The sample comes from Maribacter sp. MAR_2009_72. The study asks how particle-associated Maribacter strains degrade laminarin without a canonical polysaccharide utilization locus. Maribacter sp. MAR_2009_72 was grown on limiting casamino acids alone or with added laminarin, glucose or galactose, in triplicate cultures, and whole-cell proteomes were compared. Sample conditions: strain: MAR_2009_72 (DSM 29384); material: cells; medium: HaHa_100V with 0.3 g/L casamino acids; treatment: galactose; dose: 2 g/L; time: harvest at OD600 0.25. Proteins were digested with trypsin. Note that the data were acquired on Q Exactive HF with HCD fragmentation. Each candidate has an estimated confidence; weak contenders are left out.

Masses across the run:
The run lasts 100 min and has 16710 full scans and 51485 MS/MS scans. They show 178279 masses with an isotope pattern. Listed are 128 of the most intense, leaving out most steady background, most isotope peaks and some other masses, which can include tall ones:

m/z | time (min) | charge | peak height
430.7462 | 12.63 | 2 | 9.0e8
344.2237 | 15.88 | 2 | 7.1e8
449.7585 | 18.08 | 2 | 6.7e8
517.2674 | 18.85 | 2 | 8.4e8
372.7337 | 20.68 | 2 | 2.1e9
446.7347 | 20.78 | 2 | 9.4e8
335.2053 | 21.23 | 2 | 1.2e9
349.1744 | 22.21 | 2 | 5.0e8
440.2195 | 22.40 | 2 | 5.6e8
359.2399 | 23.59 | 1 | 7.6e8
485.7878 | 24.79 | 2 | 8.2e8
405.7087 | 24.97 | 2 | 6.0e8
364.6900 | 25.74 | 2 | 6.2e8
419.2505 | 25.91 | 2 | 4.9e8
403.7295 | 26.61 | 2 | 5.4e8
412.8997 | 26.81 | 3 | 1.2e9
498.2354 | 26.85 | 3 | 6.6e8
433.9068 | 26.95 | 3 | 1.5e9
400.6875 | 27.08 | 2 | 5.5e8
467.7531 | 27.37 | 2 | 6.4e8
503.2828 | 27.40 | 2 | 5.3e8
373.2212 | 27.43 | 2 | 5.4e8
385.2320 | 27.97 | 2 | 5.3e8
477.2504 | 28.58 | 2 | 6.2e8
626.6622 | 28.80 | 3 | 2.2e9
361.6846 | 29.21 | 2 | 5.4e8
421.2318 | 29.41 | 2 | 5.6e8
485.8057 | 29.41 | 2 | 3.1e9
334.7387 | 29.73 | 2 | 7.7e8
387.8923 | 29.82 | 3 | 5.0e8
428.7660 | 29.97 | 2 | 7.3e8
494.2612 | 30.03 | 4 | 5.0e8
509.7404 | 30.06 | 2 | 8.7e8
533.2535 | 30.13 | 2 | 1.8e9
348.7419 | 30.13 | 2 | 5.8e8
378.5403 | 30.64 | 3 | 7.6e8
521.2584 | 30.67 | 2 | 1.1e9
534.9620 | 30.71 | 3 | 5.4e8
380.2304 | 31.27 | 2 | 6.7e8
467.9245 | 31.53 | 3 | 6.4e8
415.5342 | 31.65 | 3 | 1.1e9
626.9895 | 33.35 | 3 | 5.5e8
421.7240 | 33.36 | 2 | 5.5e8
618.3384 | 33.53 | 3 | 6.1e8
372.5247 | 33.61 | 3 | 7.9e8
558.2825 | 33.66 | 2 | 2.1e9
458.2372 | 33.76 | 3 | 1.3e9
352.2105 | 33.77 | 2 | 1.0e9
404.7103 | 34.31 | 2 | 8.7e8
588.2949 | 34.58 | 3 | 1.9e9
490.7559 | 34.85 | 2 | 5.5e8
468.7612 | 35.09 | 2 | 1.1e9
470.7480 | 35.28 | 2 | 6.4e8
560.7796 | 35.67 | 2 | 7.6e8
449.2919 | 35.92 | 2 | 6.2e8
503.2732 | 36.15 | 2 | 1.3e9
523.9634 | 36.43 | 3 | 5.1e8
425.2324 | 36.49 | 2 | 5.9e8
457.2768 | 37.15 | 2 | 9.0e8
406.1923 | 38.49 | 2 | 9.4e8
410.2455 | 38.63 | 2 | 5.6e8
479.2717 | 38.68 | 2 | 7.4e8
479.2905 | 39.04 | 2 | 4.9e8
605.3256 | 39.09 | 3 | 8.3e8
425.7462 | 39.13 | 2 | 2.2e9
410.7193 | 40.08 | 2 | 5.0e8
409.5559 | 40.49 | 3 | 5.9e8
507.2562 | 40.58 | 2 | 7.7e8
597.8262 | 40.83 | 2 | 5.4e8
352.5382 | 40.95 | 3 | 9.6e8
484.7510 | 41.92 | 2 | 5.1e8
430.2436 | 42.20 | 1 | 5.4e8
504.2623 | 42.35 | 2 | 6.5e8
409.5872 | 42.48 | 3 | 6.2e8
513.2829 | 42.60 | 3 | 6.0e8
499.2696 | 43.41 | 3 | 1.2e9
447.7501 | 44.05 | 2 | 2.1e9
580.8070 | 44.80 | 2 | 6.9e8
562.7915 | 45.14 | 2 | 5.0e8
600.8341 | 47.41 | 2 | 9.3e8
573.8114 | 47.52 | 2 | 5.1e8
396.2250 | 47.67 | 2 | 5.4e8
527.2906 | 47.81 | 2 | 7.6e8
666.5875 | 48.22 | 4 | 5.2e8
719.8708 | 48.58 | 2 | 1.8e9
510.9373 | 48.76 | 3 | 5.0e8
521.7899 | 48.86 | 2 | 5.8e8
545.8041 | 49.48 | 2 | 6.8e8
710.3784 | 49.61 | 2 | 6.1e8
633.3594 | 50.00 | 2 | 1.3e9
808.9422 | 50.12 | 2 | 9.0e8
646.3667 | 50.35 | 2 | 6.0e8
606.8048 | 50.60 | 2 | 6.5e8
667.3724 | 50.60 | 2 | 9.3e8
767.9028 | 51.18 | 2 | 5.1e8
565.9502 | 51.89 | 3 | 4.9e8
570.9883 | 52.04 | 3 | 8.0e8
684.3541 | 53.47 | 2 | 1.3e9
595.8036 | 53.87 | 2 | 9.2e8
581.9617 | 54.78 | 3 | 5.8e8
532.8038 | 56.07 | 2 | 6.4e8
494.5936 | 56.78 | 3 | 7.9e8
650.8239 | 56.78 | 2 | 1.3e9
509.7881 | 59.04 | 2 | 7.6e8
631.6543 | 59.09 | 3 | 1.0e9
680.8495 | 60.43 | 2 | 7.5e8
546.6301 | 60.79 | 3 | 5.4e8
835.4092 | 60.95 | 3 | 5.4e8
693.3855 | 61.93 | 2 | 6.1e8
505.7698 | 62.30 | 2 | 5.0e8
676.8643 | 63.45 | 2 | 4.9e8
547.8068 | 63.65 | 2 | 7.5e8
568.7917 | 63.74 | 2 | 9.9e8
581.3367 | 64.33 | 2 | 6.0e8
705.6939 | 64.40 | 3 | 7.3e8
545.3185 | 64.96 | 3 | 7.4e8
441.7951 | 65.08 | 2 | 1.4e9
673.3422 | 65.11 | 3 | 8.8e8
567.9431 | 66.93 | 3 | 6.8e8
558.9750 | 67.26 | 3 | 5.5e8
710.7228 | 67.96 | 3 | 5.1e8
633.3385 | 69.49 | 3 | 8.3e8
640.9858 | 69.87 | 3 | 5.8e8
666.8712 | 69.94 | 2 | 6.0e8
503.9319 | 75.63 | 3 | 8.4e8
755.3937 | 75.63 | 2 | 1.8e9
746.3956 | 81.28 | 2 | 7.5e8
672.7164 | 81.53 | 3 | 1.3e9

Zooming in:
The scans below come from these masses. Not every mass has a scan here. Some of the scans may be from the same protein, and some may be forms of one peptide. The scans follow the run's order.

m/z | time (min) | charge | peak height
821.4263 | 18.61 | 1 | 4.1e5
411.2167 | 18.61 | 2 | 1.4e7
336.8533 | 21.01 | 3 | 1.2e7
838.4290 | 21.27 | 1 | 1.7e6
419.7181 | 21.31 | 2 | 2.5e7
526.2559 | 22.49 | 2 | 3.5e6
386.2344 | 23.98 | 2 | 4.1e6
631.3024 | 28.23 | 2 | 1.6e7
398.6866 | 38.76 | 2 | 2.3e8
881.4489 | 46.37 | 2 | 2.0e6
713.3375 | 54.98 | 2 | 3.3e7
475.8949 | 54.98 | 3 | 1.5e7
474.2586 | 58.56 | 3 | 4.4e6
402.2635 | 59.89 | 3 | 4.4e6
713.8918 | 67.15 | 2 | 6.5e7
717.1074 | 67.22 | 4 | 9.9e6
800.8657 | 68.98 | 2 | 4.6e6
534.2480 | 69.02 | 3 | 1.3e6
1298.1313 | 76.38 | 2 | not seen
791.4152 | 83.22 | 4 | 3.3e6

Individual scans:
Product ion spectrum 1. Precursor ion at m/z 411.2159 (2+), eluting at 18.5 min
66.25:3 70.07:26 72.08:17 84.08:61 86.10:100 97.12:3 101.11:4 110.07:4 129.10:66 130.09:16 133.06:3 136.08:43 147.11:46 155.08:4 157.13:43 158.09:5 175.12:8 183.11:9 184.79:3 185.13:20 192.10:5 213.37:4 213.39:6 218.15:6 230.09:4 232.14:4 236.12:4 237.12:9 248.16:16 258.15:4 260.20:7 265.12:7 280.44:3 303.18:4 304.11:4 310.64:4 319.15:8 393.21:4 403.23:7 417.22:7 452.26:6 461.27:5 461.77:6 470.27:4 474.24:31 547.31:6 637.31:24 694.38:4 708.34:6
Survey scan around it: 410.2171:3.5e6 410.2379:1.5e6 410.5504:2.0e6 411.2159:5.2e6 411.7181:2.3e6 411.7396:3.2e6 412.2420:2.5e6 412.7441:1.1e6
Proposed sequence: LAYGNAGR, 99%
Peaks accounted for: imm L/I (86.10), imm Y (136.08), a2+ (157.13), y1-NH3+ (158.09), y1+ (175.12), b2+ (185.13), y2+ (232.14), y3+ (303.18), y6-NH3++ (310.64), y6++ (319.15), y4+ (417.22), y5+ (474.24), y6+ (637.31), y7+ (708.34)

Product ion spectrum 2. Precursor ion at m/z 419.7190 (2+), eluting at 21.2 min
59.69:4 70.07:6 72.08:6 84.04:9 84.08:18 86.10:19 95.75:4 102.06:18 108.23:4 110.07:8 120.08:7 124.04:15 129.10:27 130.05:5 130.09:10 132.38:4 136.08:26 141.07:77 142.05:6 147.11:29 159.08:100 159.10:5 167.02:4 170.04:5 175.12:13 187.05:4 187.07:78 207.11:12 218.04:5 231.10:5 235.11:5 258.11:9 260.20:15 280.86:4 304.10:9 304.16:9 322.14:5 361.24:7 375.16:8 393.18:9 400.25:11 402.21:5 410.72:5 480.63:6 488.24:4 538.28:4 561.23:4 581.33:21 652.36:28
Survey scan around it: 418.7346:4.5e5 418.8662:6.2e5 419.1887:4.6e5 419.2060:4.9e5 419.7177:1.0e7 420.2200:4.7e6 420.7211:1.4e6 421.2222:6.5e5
Proposed sequence: GEAYGTLK, 98%
Peaks accounted for: imm E-H2O (84.04), imm K-NH3 (84.08), imm L/I (86.10), imm E (102.06), y1-H2O+ (129.10), y1-NH3+ (130.09), imm Y (136.08), y1+ (147.11), a2+ (159.08), b2+ (187.07), internal AY-CO (207.11), internal AY (235.11), b3+ (258.11), y2+ (260.20), internal YGT (322.14), y3+ (361.24), internal AYGT (393.18), y4-H2O+ (400.25), precursor-H2O++ (410.72), b6-H2O+ (561.23), y5+ (581.33), y6+ (652.36)

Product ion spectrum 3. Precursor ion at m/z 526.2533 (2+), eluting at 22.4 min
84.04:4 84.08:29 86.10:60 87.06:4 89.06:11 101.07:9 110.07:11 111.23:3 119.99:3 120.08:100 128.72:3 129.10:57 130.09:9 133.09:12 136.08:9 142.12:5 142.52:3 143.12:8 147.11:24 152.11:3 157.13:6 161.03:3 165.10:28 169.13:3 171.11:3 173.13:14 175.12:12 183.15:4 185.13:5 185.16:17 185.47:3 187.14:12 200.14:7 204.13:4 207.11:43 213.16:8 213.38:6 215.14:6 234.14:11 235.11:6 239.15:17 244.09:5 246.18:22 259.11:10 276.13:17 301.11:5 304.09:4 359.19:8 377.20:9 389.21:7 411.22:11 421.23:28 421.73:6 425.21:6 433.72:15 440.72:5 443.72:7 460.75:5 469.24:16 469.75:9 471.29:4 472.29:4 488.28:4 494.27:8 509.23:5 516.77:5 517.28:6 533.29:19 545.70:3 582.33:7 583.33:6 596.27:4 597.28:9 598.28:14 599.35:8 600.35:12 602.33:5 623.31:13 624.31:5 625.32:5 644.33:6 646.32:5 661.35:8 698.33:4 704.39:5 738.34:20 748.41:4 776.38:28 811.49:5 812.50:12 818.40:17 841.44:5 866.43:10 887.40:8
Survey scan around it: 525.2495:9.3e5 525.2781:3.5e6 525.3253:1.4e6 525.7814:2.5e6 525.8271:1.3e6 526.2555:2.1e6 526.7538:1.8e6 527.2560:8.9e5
Proposed sequence: FQDQGVE(me)SK, 90%
Peaks accounted for: imm Q-NH3 (84.04), imm K-NH3 (84.08), imm Q (101.07), imm F (120.08), y1-H2O+ (129.10), y1-NH3+ (130.09), y1+ (147.11), y2+ (234.14), b2-NH3+ (259.11), b2+ (276.13), internal DQG (301.11), y3-H2O+ (359.19), y3+ (377.20), y8-H2O++ (443.72), y5+ (533.29), y6-NH3+ (644.33), y6+ (661.35), y7+ (776.38)

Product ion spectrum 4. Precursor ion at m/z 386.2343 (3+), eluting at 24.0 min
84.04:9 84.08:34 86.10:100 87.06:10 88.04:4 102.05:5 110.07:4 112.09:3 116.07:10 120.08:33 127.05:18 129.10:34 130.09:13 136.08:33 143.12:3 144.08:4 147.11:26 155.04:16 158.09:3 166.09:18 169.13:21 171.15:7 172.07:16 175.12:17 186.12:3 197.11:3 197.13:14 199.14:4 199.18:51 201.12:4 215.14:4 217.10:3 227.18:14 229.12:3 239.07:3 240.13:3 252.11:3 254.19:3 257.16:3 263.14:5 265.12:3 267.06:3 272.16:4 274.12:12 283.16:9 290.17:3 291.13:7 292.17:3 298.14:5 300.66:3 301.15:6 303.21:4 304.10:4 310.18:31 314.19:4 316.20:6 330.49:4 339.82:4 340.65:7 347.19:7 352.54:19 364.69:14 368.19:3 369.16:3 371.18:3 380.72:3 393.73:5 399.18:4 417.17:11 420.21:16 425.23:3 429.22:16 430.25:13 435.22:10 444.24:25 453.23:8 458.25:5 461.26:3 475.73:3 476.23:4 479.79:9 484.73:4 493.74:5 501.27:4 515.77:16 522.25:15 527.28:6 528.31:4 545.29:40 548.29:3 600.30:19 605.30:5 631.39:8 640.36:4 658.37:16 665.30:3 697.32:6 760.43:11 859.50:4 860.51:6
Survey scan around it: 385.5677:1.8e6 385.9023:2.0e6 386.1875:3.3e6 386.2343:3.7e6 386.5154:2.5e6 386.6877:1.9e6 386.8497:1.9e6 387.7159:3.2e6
Proposed sequence: unassigned

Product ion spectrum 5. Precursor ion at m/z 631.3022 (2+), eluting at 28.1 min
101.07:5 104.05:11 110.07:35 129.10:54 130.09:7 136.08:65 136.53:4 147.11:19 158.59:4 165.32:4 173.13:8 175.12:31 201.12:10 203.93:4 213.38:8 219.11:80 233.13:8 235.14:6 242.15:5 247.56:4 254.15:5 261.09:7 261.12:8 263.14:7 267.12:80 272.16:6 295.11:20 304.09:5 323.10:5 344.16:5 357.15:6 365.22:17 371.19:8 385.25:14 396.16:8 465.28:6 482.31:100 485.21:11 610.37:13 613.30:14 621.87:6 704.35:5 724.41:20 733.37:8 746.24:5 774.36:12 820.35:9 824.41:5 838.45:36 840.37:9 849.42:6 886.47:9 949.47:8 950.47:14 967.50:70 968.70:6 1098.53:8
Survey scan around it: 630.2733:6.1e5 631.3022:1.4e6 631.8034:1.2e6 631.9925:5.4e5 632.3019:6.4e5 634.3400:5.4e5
Proposed sequence: YMENNQPPIR, 99%
Peaks accounted for: imm Q (101.07), imm M (104.05), imm Y (136.08), y1+ (175.12), internal ME (261.09), a2+ (267.12), b2+ (295.11), internal NNQ (357.15), y3+ (385.25), y4-NH3+ (465.28), y4+ (482.31), y5+ (610.37), y6+ (724.41), y7+ (838.45), y8-NH3+ (950.47), y8+ (967.50), y9+ (1098.53)

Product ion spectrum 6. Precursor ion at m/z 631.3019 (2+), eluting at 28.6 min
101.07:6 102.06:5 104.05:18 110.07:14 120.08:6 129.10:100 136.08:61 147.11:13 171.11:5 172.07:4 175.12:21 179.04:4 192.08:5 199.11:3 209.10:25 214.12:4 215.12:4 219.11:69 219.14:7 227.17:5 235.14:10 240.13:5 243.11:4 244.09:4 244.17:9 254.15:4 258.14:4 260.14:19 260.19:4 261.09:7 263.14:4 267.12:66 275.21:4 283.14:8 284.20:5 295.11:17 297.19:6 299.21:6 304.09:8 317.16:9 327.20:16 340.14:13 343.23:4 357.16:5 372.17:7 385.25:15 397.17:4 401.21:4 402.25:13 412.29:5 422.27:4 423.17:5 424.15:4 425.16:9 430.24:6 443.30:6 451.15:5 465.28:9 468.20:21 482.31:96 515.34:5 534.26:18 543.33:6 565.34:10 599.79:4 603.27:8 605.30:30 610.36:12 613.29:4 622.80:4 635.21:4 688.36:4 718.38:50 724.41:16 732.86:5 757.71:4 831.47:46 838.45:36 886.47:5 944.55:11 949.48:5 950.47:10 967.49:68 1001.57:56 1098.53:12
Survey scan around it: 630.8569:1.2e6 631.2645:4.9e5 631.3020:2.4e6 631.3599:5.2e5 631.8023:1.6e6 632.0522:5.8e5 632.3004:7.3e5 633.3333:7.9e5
Same precursor as scan 5. Shared peaks include scan 5's y1+, y3+, y4+, y5+, y6+, y7+, y8+ and y9+.
Proposed sequence: YMENNQPPIR, 99%
Peaks accounted for: imm Q (101.07), imm E (102.06), imm M (104.05), imm Y (136.08), y1+ (175.12), a2+ (267.12), b2+ (295.11), y3+ (385.25), b3+ (424.15), y4-NH3+ (465.28), y4+ (482.31), y5+ (610.36), b5-NH3+ (635.21), y6+ (724.41), y7+ (838.45), y8-H2O+ (949.48), y8-NH3+ (950.47), y8+ (967.49), y9+ (1098.53)

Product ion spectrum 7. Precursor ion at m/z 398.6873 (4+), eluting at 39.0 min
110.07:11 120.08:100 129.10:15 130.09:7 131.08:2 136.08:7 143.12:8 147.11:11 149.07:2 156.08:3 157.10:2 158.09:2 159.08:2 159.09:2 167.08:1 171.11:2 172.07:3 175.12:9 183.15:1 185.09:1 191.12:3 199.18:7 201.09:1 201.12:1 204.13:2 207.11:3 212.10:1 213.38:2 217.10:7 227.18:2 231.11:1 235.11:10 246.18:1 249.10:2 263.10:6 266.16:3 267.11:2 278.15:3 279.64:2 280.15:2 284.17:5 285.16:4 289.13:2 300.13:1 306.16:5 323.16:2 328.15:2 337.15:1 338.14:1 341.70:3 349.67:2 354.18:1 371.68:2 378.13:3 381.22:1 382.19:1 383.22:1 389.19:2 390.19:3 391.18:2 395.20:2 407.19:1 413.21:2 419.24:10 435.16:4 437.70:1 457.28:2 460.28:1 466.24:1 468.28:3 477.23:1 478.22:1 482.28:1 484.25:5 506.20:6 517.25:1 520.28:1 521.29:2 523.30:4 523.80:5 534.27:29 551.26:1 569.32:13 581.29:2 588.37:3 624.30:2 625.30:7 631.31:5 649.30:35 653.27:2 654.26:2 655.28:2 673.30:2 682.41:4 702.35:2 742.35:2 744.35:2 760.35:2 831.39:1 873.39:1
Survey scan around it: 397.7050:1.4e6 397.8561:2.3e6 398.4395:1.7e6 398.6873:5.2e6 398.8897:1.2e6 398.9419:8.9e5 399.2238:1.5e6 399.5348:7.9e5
Proposed sequence: SPFHGFSAEFAEHK at M+1, 99%
Protein: DUF58 domain-containing protein (SAMN05192540_1617, A0A1H4MEL2, Maribacter dokdonensis)
Peaks accounted for: imm H (110.07), imm F (120.08), y1-H2O+ (129.10), y1-NH3+ (130.09), y1+ (147.11), a2+ (157.10), b2-H2O+ (167.08), b2+ (185.09), y3++ (207.11), y2-H2O+ (266.16), y2+ (284.17), b6-H2O++ (328.15), b6++ (337.15), internal AEH (338.14), y6-H2O++ (371.68), internal PFH (382.19), y3-H2O+ (395.20), b8-H2O++ (407.19), y3+ (413.21), y4-H2O+ (466.24), y4+ (484.25), y5+ (631.31), b6+ (673.30), y6-H2O+ (742.35), b7+ (760.35), b8+ (831.39)

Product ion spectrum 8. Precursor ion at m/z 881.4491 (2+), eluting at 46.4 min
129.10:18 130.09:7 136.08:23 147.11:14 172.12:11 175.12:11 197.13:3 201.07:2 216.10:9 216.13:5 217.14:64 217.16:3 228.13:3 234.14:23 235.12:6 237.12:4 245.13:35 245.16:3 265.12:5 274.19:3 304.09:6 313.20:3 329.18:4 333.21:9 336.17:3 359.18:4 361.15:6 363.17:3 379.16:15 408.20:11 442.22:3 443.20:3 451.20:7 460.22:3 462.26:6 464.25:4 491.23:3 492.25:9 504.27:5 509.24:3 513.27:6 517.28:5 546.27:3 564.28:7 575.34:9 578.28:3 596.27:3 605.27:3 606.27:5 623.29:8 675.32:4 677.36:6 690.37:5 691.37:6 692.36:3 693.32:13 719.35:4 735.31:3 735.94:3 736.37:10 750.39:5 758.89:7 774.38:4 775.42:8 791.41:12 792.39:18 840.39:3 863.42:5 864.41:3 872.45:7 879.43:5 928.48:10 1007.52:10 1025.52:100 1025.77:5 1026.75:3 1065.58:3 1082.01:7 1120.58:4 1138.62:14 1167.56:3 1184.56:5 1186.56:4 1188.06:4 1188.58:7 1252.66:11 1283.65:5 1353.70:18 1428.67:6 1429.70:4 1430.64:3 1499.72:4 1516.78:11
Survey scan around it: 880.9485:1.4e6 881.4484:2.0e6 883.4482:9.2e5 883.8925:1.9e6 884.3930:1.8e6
Proposed sequence: MIYTNLPHTDIEVSK at M+1, 99%
Peaks accounted for: y1-H2O+ (129.10), y1-NH3+ (130.09), imm Y (136.08), y1+ (147.11), internal TN (216.10), y2-H2O+ (216.13), a2+ (217.14), internal NL (228.13), y2+ (234.14), internal PH (235.12), internal YT-CO (237.12), b2+ (245.13), internal YT (265.12), internal TNL (329.18), y3+ (333.21), internal PHT (336.17), internal YTN-H2O (361.15), internal YTN (379.16), b3+ (408.20), internal PHTD (451.20), y4+ (462.26), b4-H2O+ (491.23), internal IYTN (492.25), y9-H2O++ (504.27), b4+ (509.24), y9++ (513.27), internal PHTDI (564.28), y5+ (575.34), b5-H2O+ (605.27), b5-NH3+ (606.27), b5+ (623.29), y12++ (677.36), y6+ (690.37), y6+ isotope (691.37), internal PHTDIE (693.32), b6-NH3+ (719.35), b6+ (736.37), y13-NH3++ (750.39), y13++ (758.89), y7-NH3+ (774.38), y7+ (791.41), y8+ (928.48), y9-H2O+ (1007.52), y9+ (1025.52), y10-H2O+ (1120.58), y10+ (1138.62), b10+ (1186.56), y11+ (1252.66), y12+ (1353.70), b12+ (1428.67), y13-NH3+ (1499.72), y13+ (1516.78)

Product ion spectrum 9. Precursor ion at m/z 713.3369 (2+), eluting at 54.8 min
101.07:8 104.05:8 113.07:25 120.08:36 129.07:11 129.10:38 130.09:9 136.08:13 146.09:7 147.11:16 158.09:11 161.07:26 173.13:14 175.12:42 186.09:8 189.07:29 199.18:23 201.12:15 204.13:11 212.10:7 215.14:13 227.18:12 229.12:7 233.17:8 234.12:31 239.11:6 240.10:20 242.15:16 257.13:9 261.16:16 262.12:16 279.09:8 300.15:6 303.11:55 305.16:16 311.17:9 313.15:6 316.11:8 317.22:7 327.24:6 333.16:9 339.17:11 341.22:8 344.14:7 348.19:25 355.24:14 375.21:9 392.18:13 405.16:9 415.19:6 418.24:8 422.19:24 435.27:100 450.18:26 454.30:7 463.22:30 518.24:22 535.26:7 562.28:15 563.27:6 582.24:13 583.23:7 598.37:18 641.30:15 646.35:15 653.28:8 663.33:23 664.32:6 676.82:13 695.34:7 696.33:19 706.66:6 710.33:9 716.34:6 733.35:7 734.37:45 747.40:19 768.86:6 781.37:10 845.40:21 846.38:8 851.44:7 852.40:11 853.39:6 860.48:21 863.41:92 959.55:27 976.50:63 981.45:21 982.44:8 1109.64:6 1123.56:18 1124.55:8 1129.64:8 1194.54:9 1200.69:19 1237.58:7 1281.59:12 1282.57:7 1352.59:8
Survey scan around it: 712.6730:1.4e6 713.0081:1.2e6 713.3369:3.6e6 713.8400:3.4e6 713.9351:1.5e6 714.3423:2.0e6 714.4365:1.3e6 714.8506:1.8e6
Proposed sequence: GMNFIEATVDSNK, 99%
Peaks accounted for: imm M (104.05), imm F (120.08), y1-H2O+ (129.10), y1-NH3+ (130.09), y1+ (147.11), a2+ (161.07), b2+ (189.07), y2+ (261.16), b3+ (303.11), y3+ (348.19), internal NFI (375.21), a4+ (422.19), b4+ (450.18), y4+ (463.22), y5+ (562.28), b5+ (563.27), y6+ (663.33), y7+ (734.37), y8-H2O+ (845.40), b8-H2O+ (846.38), y8+ (863.41), y9+ (976.50), y10+ (1123.56)
Likely also present: LIAGIVLTGGGSQLK (2+), giving b2+ (227.18), b4+ (355.24), y7+ (646.35), y8+ (747.40), y9+ (860.48), y10+ (959.55), y13+ (1200.69)

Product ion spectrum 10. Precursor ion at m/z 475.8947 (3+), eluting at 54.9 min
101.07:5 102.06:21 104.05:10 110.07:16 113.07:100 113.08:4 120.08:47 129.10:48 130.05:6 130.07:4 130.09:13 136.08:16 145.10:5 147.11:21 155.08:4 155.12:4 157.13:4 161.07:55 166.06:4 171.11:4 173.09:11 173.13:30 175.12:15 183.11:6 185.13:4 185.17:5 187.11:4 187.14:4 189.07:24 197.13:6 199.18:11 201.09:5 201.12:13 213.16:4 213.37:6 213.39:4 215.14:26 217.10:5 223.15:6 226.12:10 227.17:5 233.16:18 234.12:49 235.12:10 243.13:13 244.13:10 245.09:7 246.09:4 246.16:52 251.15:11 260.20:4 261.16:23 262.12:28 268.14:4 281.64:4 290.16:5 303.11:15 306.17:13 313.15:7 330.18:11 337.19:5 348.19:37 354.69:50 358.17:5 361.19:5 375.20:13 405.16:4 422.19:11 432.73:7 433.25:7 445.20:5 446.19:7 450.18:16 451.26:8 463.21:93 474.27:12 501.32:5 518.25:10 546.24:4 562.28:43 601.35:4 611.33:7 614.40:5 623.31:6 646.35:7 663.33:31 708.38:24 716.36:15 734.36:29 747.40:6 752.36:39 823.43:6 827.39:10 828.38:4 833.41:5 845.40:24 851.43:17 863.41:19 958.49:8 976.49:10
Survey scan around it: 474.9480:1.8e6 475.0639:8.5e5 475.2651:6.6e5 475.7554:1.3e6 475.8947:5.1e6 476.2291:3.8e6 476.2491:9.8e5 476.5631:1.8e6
Same neutral mass as scan 9, in a different charge state and at about the same time. Recurring here: scan 9's y2+, y3+, y4+, y5+, y6+, y7+, y8+ and y9+.
Proposed sequence: GMNFIEATVDSNK, 99%
Peaks accounted for: imm E (102.06), imm M (104.05), imm F (120.08), y1-H2O+ (129.10), y1-NH3+ (130.09), y1+ (147.11), a2+ (161.07), b2+ (189.07), y2-NH3+ (244.13), y2+ (261.16), y5++ (281.64), b3+ (303.11), y3-H2O+ (330.18), y3+ (348.19), internal NFI (375.20), a4+ (422.19), y4-H2O+ (445.20), y4-NH3+ (446.19), b4+ (450.18), y4+ (463.21), b5-NH3+ (546.24), y5+ (562.28), y6+ (663.33), y7-H2O+ (716.36), y7+ (734.36), y8-H2O+ (845.40), y8+ (863.41), y9-H2O+ (958.49), y9+ (976.49)

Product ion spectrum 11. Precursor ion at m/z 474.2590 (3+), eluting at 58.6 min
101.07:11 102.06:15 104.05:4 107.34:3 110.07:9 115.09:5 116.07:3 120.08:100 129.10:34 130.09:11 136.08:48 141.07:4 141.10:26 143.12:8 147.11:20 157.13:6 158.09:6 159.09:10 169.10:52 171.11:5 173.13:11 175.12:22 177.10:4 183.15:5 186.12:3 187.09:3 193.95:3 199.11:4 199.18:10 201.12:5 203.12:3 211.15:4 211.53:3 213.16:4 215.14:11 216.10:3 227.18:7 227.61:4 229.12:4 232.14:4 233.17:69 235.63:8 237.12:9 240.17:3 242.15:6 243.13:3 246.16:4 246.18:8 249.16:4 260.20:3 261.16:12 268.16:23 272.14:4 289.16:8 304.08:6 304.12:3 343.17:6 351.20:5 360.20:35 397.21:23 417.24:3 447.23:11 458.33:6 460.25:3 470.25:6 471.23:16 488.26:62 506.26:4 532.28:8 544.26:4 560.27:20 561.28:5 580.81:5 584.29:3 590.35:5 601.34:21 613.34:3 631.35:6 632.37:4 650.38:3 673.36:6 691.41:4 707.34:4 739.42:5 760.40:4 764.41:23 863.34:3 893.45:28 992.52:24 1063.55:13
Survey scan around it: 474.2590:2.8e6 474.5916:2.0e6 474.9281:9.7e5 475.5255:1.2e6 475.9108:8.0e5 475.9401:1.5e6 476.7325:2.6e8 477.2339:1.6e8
Proposed sequence: FIPAVEYLQANR, 85% / FIPAVEYIQANR, 15%
Protein: Asp-tRNAAsn/Glu-tRNAGln amidotransferase A subunit (SAMN05192545_3814, A0ABY0UZX1, Maribacter dokdonensis)
Fragments explained for the leading candidate: imm Q (101.07), imm E (102.06), imm F (120.08), imm Y (136.08), internal PA-CO (141.10), internal AV-CO (143.12), y1-NH3+ (158.09), internal PA (169.10), internal AV (171.11), y1+ (175.12), internal IP-CO (183.15), internal VE-CO (201.12), internal IP (211.15), internal VE (229.12), a2+ (233.17), internal LQ (242.15), b2+ (261.16), internal PAV (268.16), y2-NH3+ (272.14), y2+ (289.16), y3-NH3+ (343.17), y3+ (360.20), internal PAVE (397.21), y7++ (447.23), y4-H2O+ (470.25), y4-NH3+ (471.23), y4+ (488.26), y9++ (532.28), internal PAVEY (560.27), y10++ (580.81), y5+ (601.34), internal PAVEYL (673.36), y6+ (764.41), y7+ (893.45), y8+ (992.52), y9+ (1063.55)

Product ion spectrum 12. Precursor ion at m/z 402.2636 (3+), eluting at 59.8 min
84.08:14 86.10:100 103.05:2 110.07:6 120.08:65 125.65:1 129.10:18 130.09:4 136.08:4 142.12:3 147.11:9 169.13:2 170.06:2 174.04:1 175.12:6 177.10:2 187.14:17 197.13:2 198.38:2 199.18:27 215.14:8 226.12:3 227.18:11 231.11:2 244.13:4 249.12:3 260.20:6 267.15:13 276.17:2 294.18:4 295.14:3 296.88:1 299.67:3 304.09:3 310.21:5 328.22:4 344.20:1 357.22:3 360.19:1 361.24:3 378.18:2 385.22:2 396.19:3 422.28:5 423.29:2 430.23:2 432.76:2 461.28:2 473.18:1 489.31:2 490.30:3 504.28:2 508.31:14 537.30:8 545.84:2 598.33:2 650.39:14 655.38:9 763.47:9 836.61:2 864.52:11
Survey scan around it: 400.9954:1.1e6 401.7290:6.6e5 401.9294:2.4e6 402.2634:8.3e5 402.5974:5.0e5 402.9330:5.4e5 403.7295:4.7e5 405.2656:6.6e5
Proposed sequence: ILLTIIDKFK at M+1, 99%
Peaks accounted for: imm K-NH3 (84.08), imm L/I (86.10), imm F (120.08), y1-H2O+ (129.10), y1-NH3+ (130.09), y1+ (147.11), internal LT-CO (187.14), internal LT-H2O (197.13), a2+ (199.18), internal LT (215.14), b2+ (227.18), internal DK (244.13), y2-H2O+ (276.17), y2+ (294.18), internal LLT-H2O (310.21), internal LLT (328.22), y3+ (422.28), b4-H2O+ (423.29), y7++ (432.76), y8++ (489.31), internal IDKF (504.28), y4+ (537.30), y9++ (545.84), y5+ (650.39), y6+ (763.47), y7+ (864.52)

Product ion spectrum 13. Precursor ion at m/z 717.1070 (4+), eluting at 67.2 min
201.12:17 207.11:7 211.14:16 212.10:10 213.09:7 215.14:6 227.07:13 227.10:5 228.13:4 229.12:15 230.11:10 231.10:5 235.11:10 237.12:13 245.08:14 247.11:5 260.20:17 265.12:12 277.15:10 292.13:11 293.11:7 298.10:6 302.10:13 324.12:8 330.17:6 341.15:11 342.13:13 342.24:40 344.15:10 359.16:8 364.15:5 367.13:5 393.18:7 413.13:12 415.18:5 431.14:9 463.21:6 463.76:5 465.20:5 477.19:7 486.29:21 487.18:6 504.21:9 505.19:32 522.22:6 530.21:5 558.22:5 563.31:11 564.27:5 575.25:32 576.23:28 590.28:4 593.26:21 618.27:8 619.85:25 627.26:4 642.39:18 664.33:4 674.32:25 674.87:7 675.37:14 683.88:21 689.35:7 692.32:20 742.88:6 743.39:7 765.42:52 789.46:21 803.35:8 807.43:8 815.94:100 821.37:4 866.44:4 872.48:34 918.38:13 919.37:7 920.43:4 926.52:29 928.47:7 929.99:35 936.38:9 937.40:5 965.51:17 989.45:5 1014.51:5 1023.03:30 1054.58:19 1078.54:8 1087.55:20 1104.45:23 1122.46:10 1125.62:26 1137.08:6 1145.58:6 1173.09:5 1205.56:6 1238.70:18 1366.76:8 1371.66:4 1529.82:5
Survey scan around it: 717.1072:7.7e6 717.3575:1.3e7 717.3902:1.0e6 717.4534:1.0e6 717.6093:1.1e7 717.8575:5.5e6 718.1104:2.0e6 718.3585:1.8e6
Proposed sequence: QTEYAVEDADITYQLAQHFRPELK, 99%
Peaks accounted for: internal VE-CO (201.12), internal YA-CO (207.11), b2-H2O+ (212.10), b2-NH3+ (213.09), internal IT (215.14), internal ED-H2O (227.07), internal PE (227.10), internal VE (229.12), b2+ (230.11), internal TE (231.10), internal YA (235.11), internal TY-CO (237.12), internal ED (245.08), internal TY-H2O (247.11), y2+ (260.20), internal TY (265.12), internal YQ (292.13), internal EY (293.11), internal DAD (302.10), internal DIT (330.17), b3-H2O+ (341.15), b3-NH3+ (342.13), internal VED (344.15), b3+ (359.16), internal EYA (364.15), internal TYQ (393.18), internal AVED (415.18), internal EDAD (431.14), y7++ (463.76), internal TEYA (465.20), y4+ (486.29), b4-H2O+ (504.21), b4-NH3+ (505.19), b4+ (522.22), y9++ (563.31), b5-H2O+ (575.25), b5-NH3+ (576.23), b5+ (593.26), y10++ (619.85), y5+ (642.39), a6+ (664.33), b6-H2O+ (674.32), y11-H2O++ (674.87), y11-NH3++ (675.37), y11++ (683.88), b6+ (692.32), y12++ (765.42), y6+ (789.46), b7-H2O+ (803.35), y13-NH3++ (807.43), y13++ (815.94), b7+ (821.37), y14++ (872.48), b8-H2O+ (918.38), b8-NH3+ (919.37), y7+ (926.52), y15++ (929.99), y16++ (965.51), y17-NH3++ (1014.51), y17++ (1023.03), y8+ (1054.58), y18-H2O++ (1078.54), y18++ (1087.55), b10-H2O+ (1104.45), b10+ (1122.46), y9+ (1125.62), y19++ (1137.08), y10+ (1238.70), y11+ (1366.76), y12+ (1529.82)

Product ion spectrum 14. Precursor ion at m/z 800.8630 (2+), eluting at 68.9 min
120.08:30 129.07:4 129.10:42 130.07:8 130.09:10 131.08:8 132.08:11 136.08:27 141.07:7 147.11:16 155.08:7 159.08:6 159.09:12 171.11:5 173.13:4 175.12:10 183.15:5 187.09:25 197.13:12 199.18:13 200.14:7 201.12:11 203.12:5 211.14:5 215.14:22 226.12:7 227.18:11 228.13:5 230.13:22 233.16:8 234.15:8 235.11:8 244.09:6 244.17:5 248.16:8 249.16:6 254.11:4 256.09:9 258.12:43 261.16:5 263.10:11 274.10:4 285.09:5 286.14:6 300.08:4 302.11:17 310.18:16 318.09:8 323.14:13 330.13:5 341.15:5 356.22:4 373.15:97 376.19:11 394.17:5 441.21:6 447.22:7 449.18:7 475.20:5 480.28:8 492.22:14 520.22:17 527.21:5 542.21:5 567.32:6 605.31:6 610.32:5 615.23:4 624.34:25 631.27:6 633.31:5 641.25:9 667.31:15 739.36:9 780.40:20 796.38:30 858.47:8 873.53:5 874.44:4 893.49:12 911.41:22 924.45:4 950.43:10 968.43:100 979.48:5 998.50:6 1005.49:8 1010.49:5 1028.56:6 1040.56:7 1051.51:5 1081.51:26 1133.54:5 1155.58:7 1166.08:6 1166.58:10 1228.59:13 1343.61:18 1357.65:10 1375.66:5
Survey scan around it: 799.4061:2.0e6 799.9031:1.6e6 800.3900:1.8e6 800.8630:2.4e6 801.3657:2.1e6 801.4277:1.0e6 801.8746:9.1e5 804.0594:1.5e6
Proposed sequence: AWDFIGN(deam)GDGSGIYK, 99%
Peaks accounted for: imm F (120.08), y1-H2O+ (129.10), y1-NH3+ (130.09), imm Y (136.08), y1+ (147.11), imm W (159.09), internal IG (171.11), a2+ (230.13), internal FI-CO (233.16), internal DF-CO (235.11), b2+ (258.12), internal FI (261.16), internal DF (263.10), internal IGN(deam) (286.14), internal WD (302.11), y2+ (310.18), b3+ (373.15), internal DFI (376.19), internal WDF (449.18), y4+ (480.28), a4+ (492.22), b4+ (520.22), y5+ (567.32), a5+ (605.31), y6+ (624.34), b5+ (633.31), y7+ (739.36), y8+ (796.38), y9+ (911.41), y10-H2O+ (950.43), y10+ (968.43), y11+ (1081.51), y12+ (1228.59), y13+ (1343.61)

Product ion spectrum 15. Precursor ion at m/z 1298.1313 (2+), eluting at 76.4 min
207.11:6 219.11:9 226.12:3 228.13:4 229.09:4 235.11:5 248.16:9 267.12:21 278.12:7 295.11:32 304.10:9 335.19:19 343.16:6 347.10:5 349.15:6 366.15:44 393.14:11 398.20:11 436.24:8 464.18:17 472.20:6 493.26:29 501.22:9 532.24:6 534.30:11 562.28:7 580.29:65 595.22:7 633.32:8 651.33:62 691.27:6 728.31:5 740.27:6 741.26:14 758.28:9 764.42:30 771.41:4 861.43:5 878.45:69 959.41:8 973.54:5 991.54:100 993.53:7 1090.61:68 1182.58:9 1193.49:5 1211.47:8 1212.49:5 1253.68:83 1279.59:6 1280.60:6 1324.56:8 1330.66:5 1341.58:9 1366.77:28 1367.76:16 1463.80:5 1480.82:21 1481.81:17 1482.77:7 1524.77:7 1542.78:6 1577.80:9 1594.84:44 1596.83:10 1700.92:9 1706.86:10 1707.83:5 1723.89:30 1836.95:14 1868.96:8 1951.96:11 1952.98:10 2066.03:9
Proposed sequence: YMAYNDLENNLYVLNLASGTSTK at M+1, 99%
Peaks accounted for: internal AY-CO (207.11), internal NL (228.13), internal NN (229.09), internal AY (235.11), y2+ (248.16), a2+ (267.12), internal YN (278.12), b2+ (295.11), y3+ (335.19), internal NDL (343.16), internal AYN (349.15), b3+ (366.15), internal YND (393.14), y4+ (436.24), internal AYND (464.18), internal NDLE (472.20), y5+ (493.26), y6-H2O+ (562.28), y6+ (580.29), y7-H2O+ (633.32), y7+ (651.33), b6-H2O+ (740.27), b6-NH3+ (741.26), b6+ (758.28), y8+ (764.42), y9-NH3+ (861.43), y9+ (878.45), y10-H2O+ (973.54), y10+ (991.54), y11+ (1090.61), b10-NH3+ (1211.47), y12+ (1253.68), b11-NH3+ (1324.56), b11+ (1341.58), y13+ (1366.77), y15-NH3+ (1577.80), y15+ (1594.84), y16-NH3+ (1706.86), y16+ (1723.89), y17+ (1836.95), y19+ (2066.03)

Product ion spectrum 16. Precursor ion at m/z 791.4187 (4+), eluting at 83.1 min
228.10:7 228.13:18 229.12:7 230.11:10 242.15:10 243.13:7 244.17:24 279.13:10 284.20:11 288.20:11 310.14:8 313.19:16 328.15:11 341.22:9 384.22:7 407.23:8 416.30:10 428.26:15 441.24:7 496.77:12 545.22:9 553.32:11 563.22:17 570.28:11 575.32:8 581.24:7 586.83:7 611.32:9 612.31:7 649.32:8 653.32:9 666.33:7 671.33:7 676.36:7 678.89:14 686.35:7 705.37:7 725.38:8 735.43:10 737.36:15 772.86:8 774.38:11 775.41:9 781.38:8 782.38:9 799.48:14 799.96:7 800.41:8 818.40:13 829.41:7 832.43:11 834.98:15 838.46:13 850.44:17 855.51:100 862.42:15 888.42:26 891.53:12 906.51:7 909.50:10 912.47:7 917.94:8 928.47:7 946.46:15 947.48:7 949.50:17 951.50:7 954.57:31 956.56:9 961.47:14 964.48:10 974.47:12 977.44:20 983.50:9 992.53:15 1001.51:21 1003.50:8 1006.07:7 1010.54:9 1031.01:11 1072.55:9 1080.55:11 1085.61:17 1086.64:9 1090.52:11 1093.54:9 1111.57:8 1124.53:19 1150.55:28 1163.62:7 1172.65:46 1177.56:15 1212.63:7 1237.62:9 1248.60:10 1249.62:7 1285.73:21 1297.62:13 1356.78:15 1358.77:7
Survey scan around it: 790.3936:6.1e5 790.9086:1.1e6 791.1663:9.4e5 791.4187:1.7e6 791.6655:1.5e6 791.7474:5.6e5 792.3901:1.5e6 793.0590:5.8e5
Proposed sequence: GTSFGMPTEIETQLAQLAISMVPNIDKIR at M+2, 99%
Peaks accounted for: b3-H2O+ (228.10), y2+ (288.20), internal PTE-H2O (310.14), internal QLA (313.19), internal PTE (328.15), internal AQLA (384.22), y3+ (416.30), y7++ (428.26), internal PTEI (441.24), b6-H2O+ (563.22), internal PTEIE (570.28), b6+ (581.24), y10++ (586.83), y12++ (678.89), y13++ (735.43), y15++ (834.98), y7+ (855.51), y16++ (891.53), y8+ (954.57), y18++ (1006.07), y9+ (1085.61), y10+ (1172.65), y11+ (1285.73), y12+ (1356.78)

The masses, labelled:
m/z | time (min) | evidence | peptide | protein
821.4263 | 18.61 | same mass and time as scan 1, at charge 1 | LAYGNAGR | -
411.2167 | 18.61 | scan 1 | LAYGNAGR | -
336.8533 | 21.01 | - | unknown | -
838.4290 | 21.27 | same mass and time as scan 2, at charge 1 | GEAYGTLK | -
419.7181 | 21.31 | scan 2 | GEAYGTLK | -
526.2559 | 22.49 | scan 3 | FQDQGVE(me)SK | -
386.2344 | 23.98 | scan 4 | unknown | -
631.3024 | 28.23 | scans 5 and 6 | YMENNQPPIR | -
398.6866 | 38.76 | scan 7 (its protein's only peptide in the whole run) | SPFHGFSAEFAEHK at M+1 | DUF58 domain-containing protein (A0A1H4MEL2) (rests on one peptide)
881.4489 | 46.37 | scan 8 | MIYTNLPHTDIEVSK at M+1 | -
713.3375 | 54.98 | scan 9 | GMNFIEATVDSNK | -
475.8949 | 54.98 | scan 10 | GMNFIEATVDSNK | -
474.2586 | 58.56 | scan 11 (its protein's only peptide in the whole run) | FIPAVEYLQANR | Asp-tRNAAsn/Glu-tRNAGln amidotransferase A subunit (A0ABY0UZX1) (rests on one peptide)
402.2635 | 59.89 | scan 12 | ILLTIIDKFK at M+1 | -
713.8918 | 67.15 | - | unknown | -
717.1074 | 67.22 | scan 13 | QTEYAVEDADITYQLAQHFRPELK | -
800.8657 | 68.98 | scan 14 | AWDFIGN(deam)GDGSGIYK | -
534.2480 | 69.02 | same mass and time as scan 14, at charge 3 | AWDFIGN(deam)GDGSGIYK | -
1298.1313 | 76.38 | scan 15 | YMAYNDLENNLYVLNLASGTSTK at M+1 | -
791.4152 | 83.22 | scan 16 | GTSFGMPTEIETQLAQLAISMVPNIDKIR at M+2 | -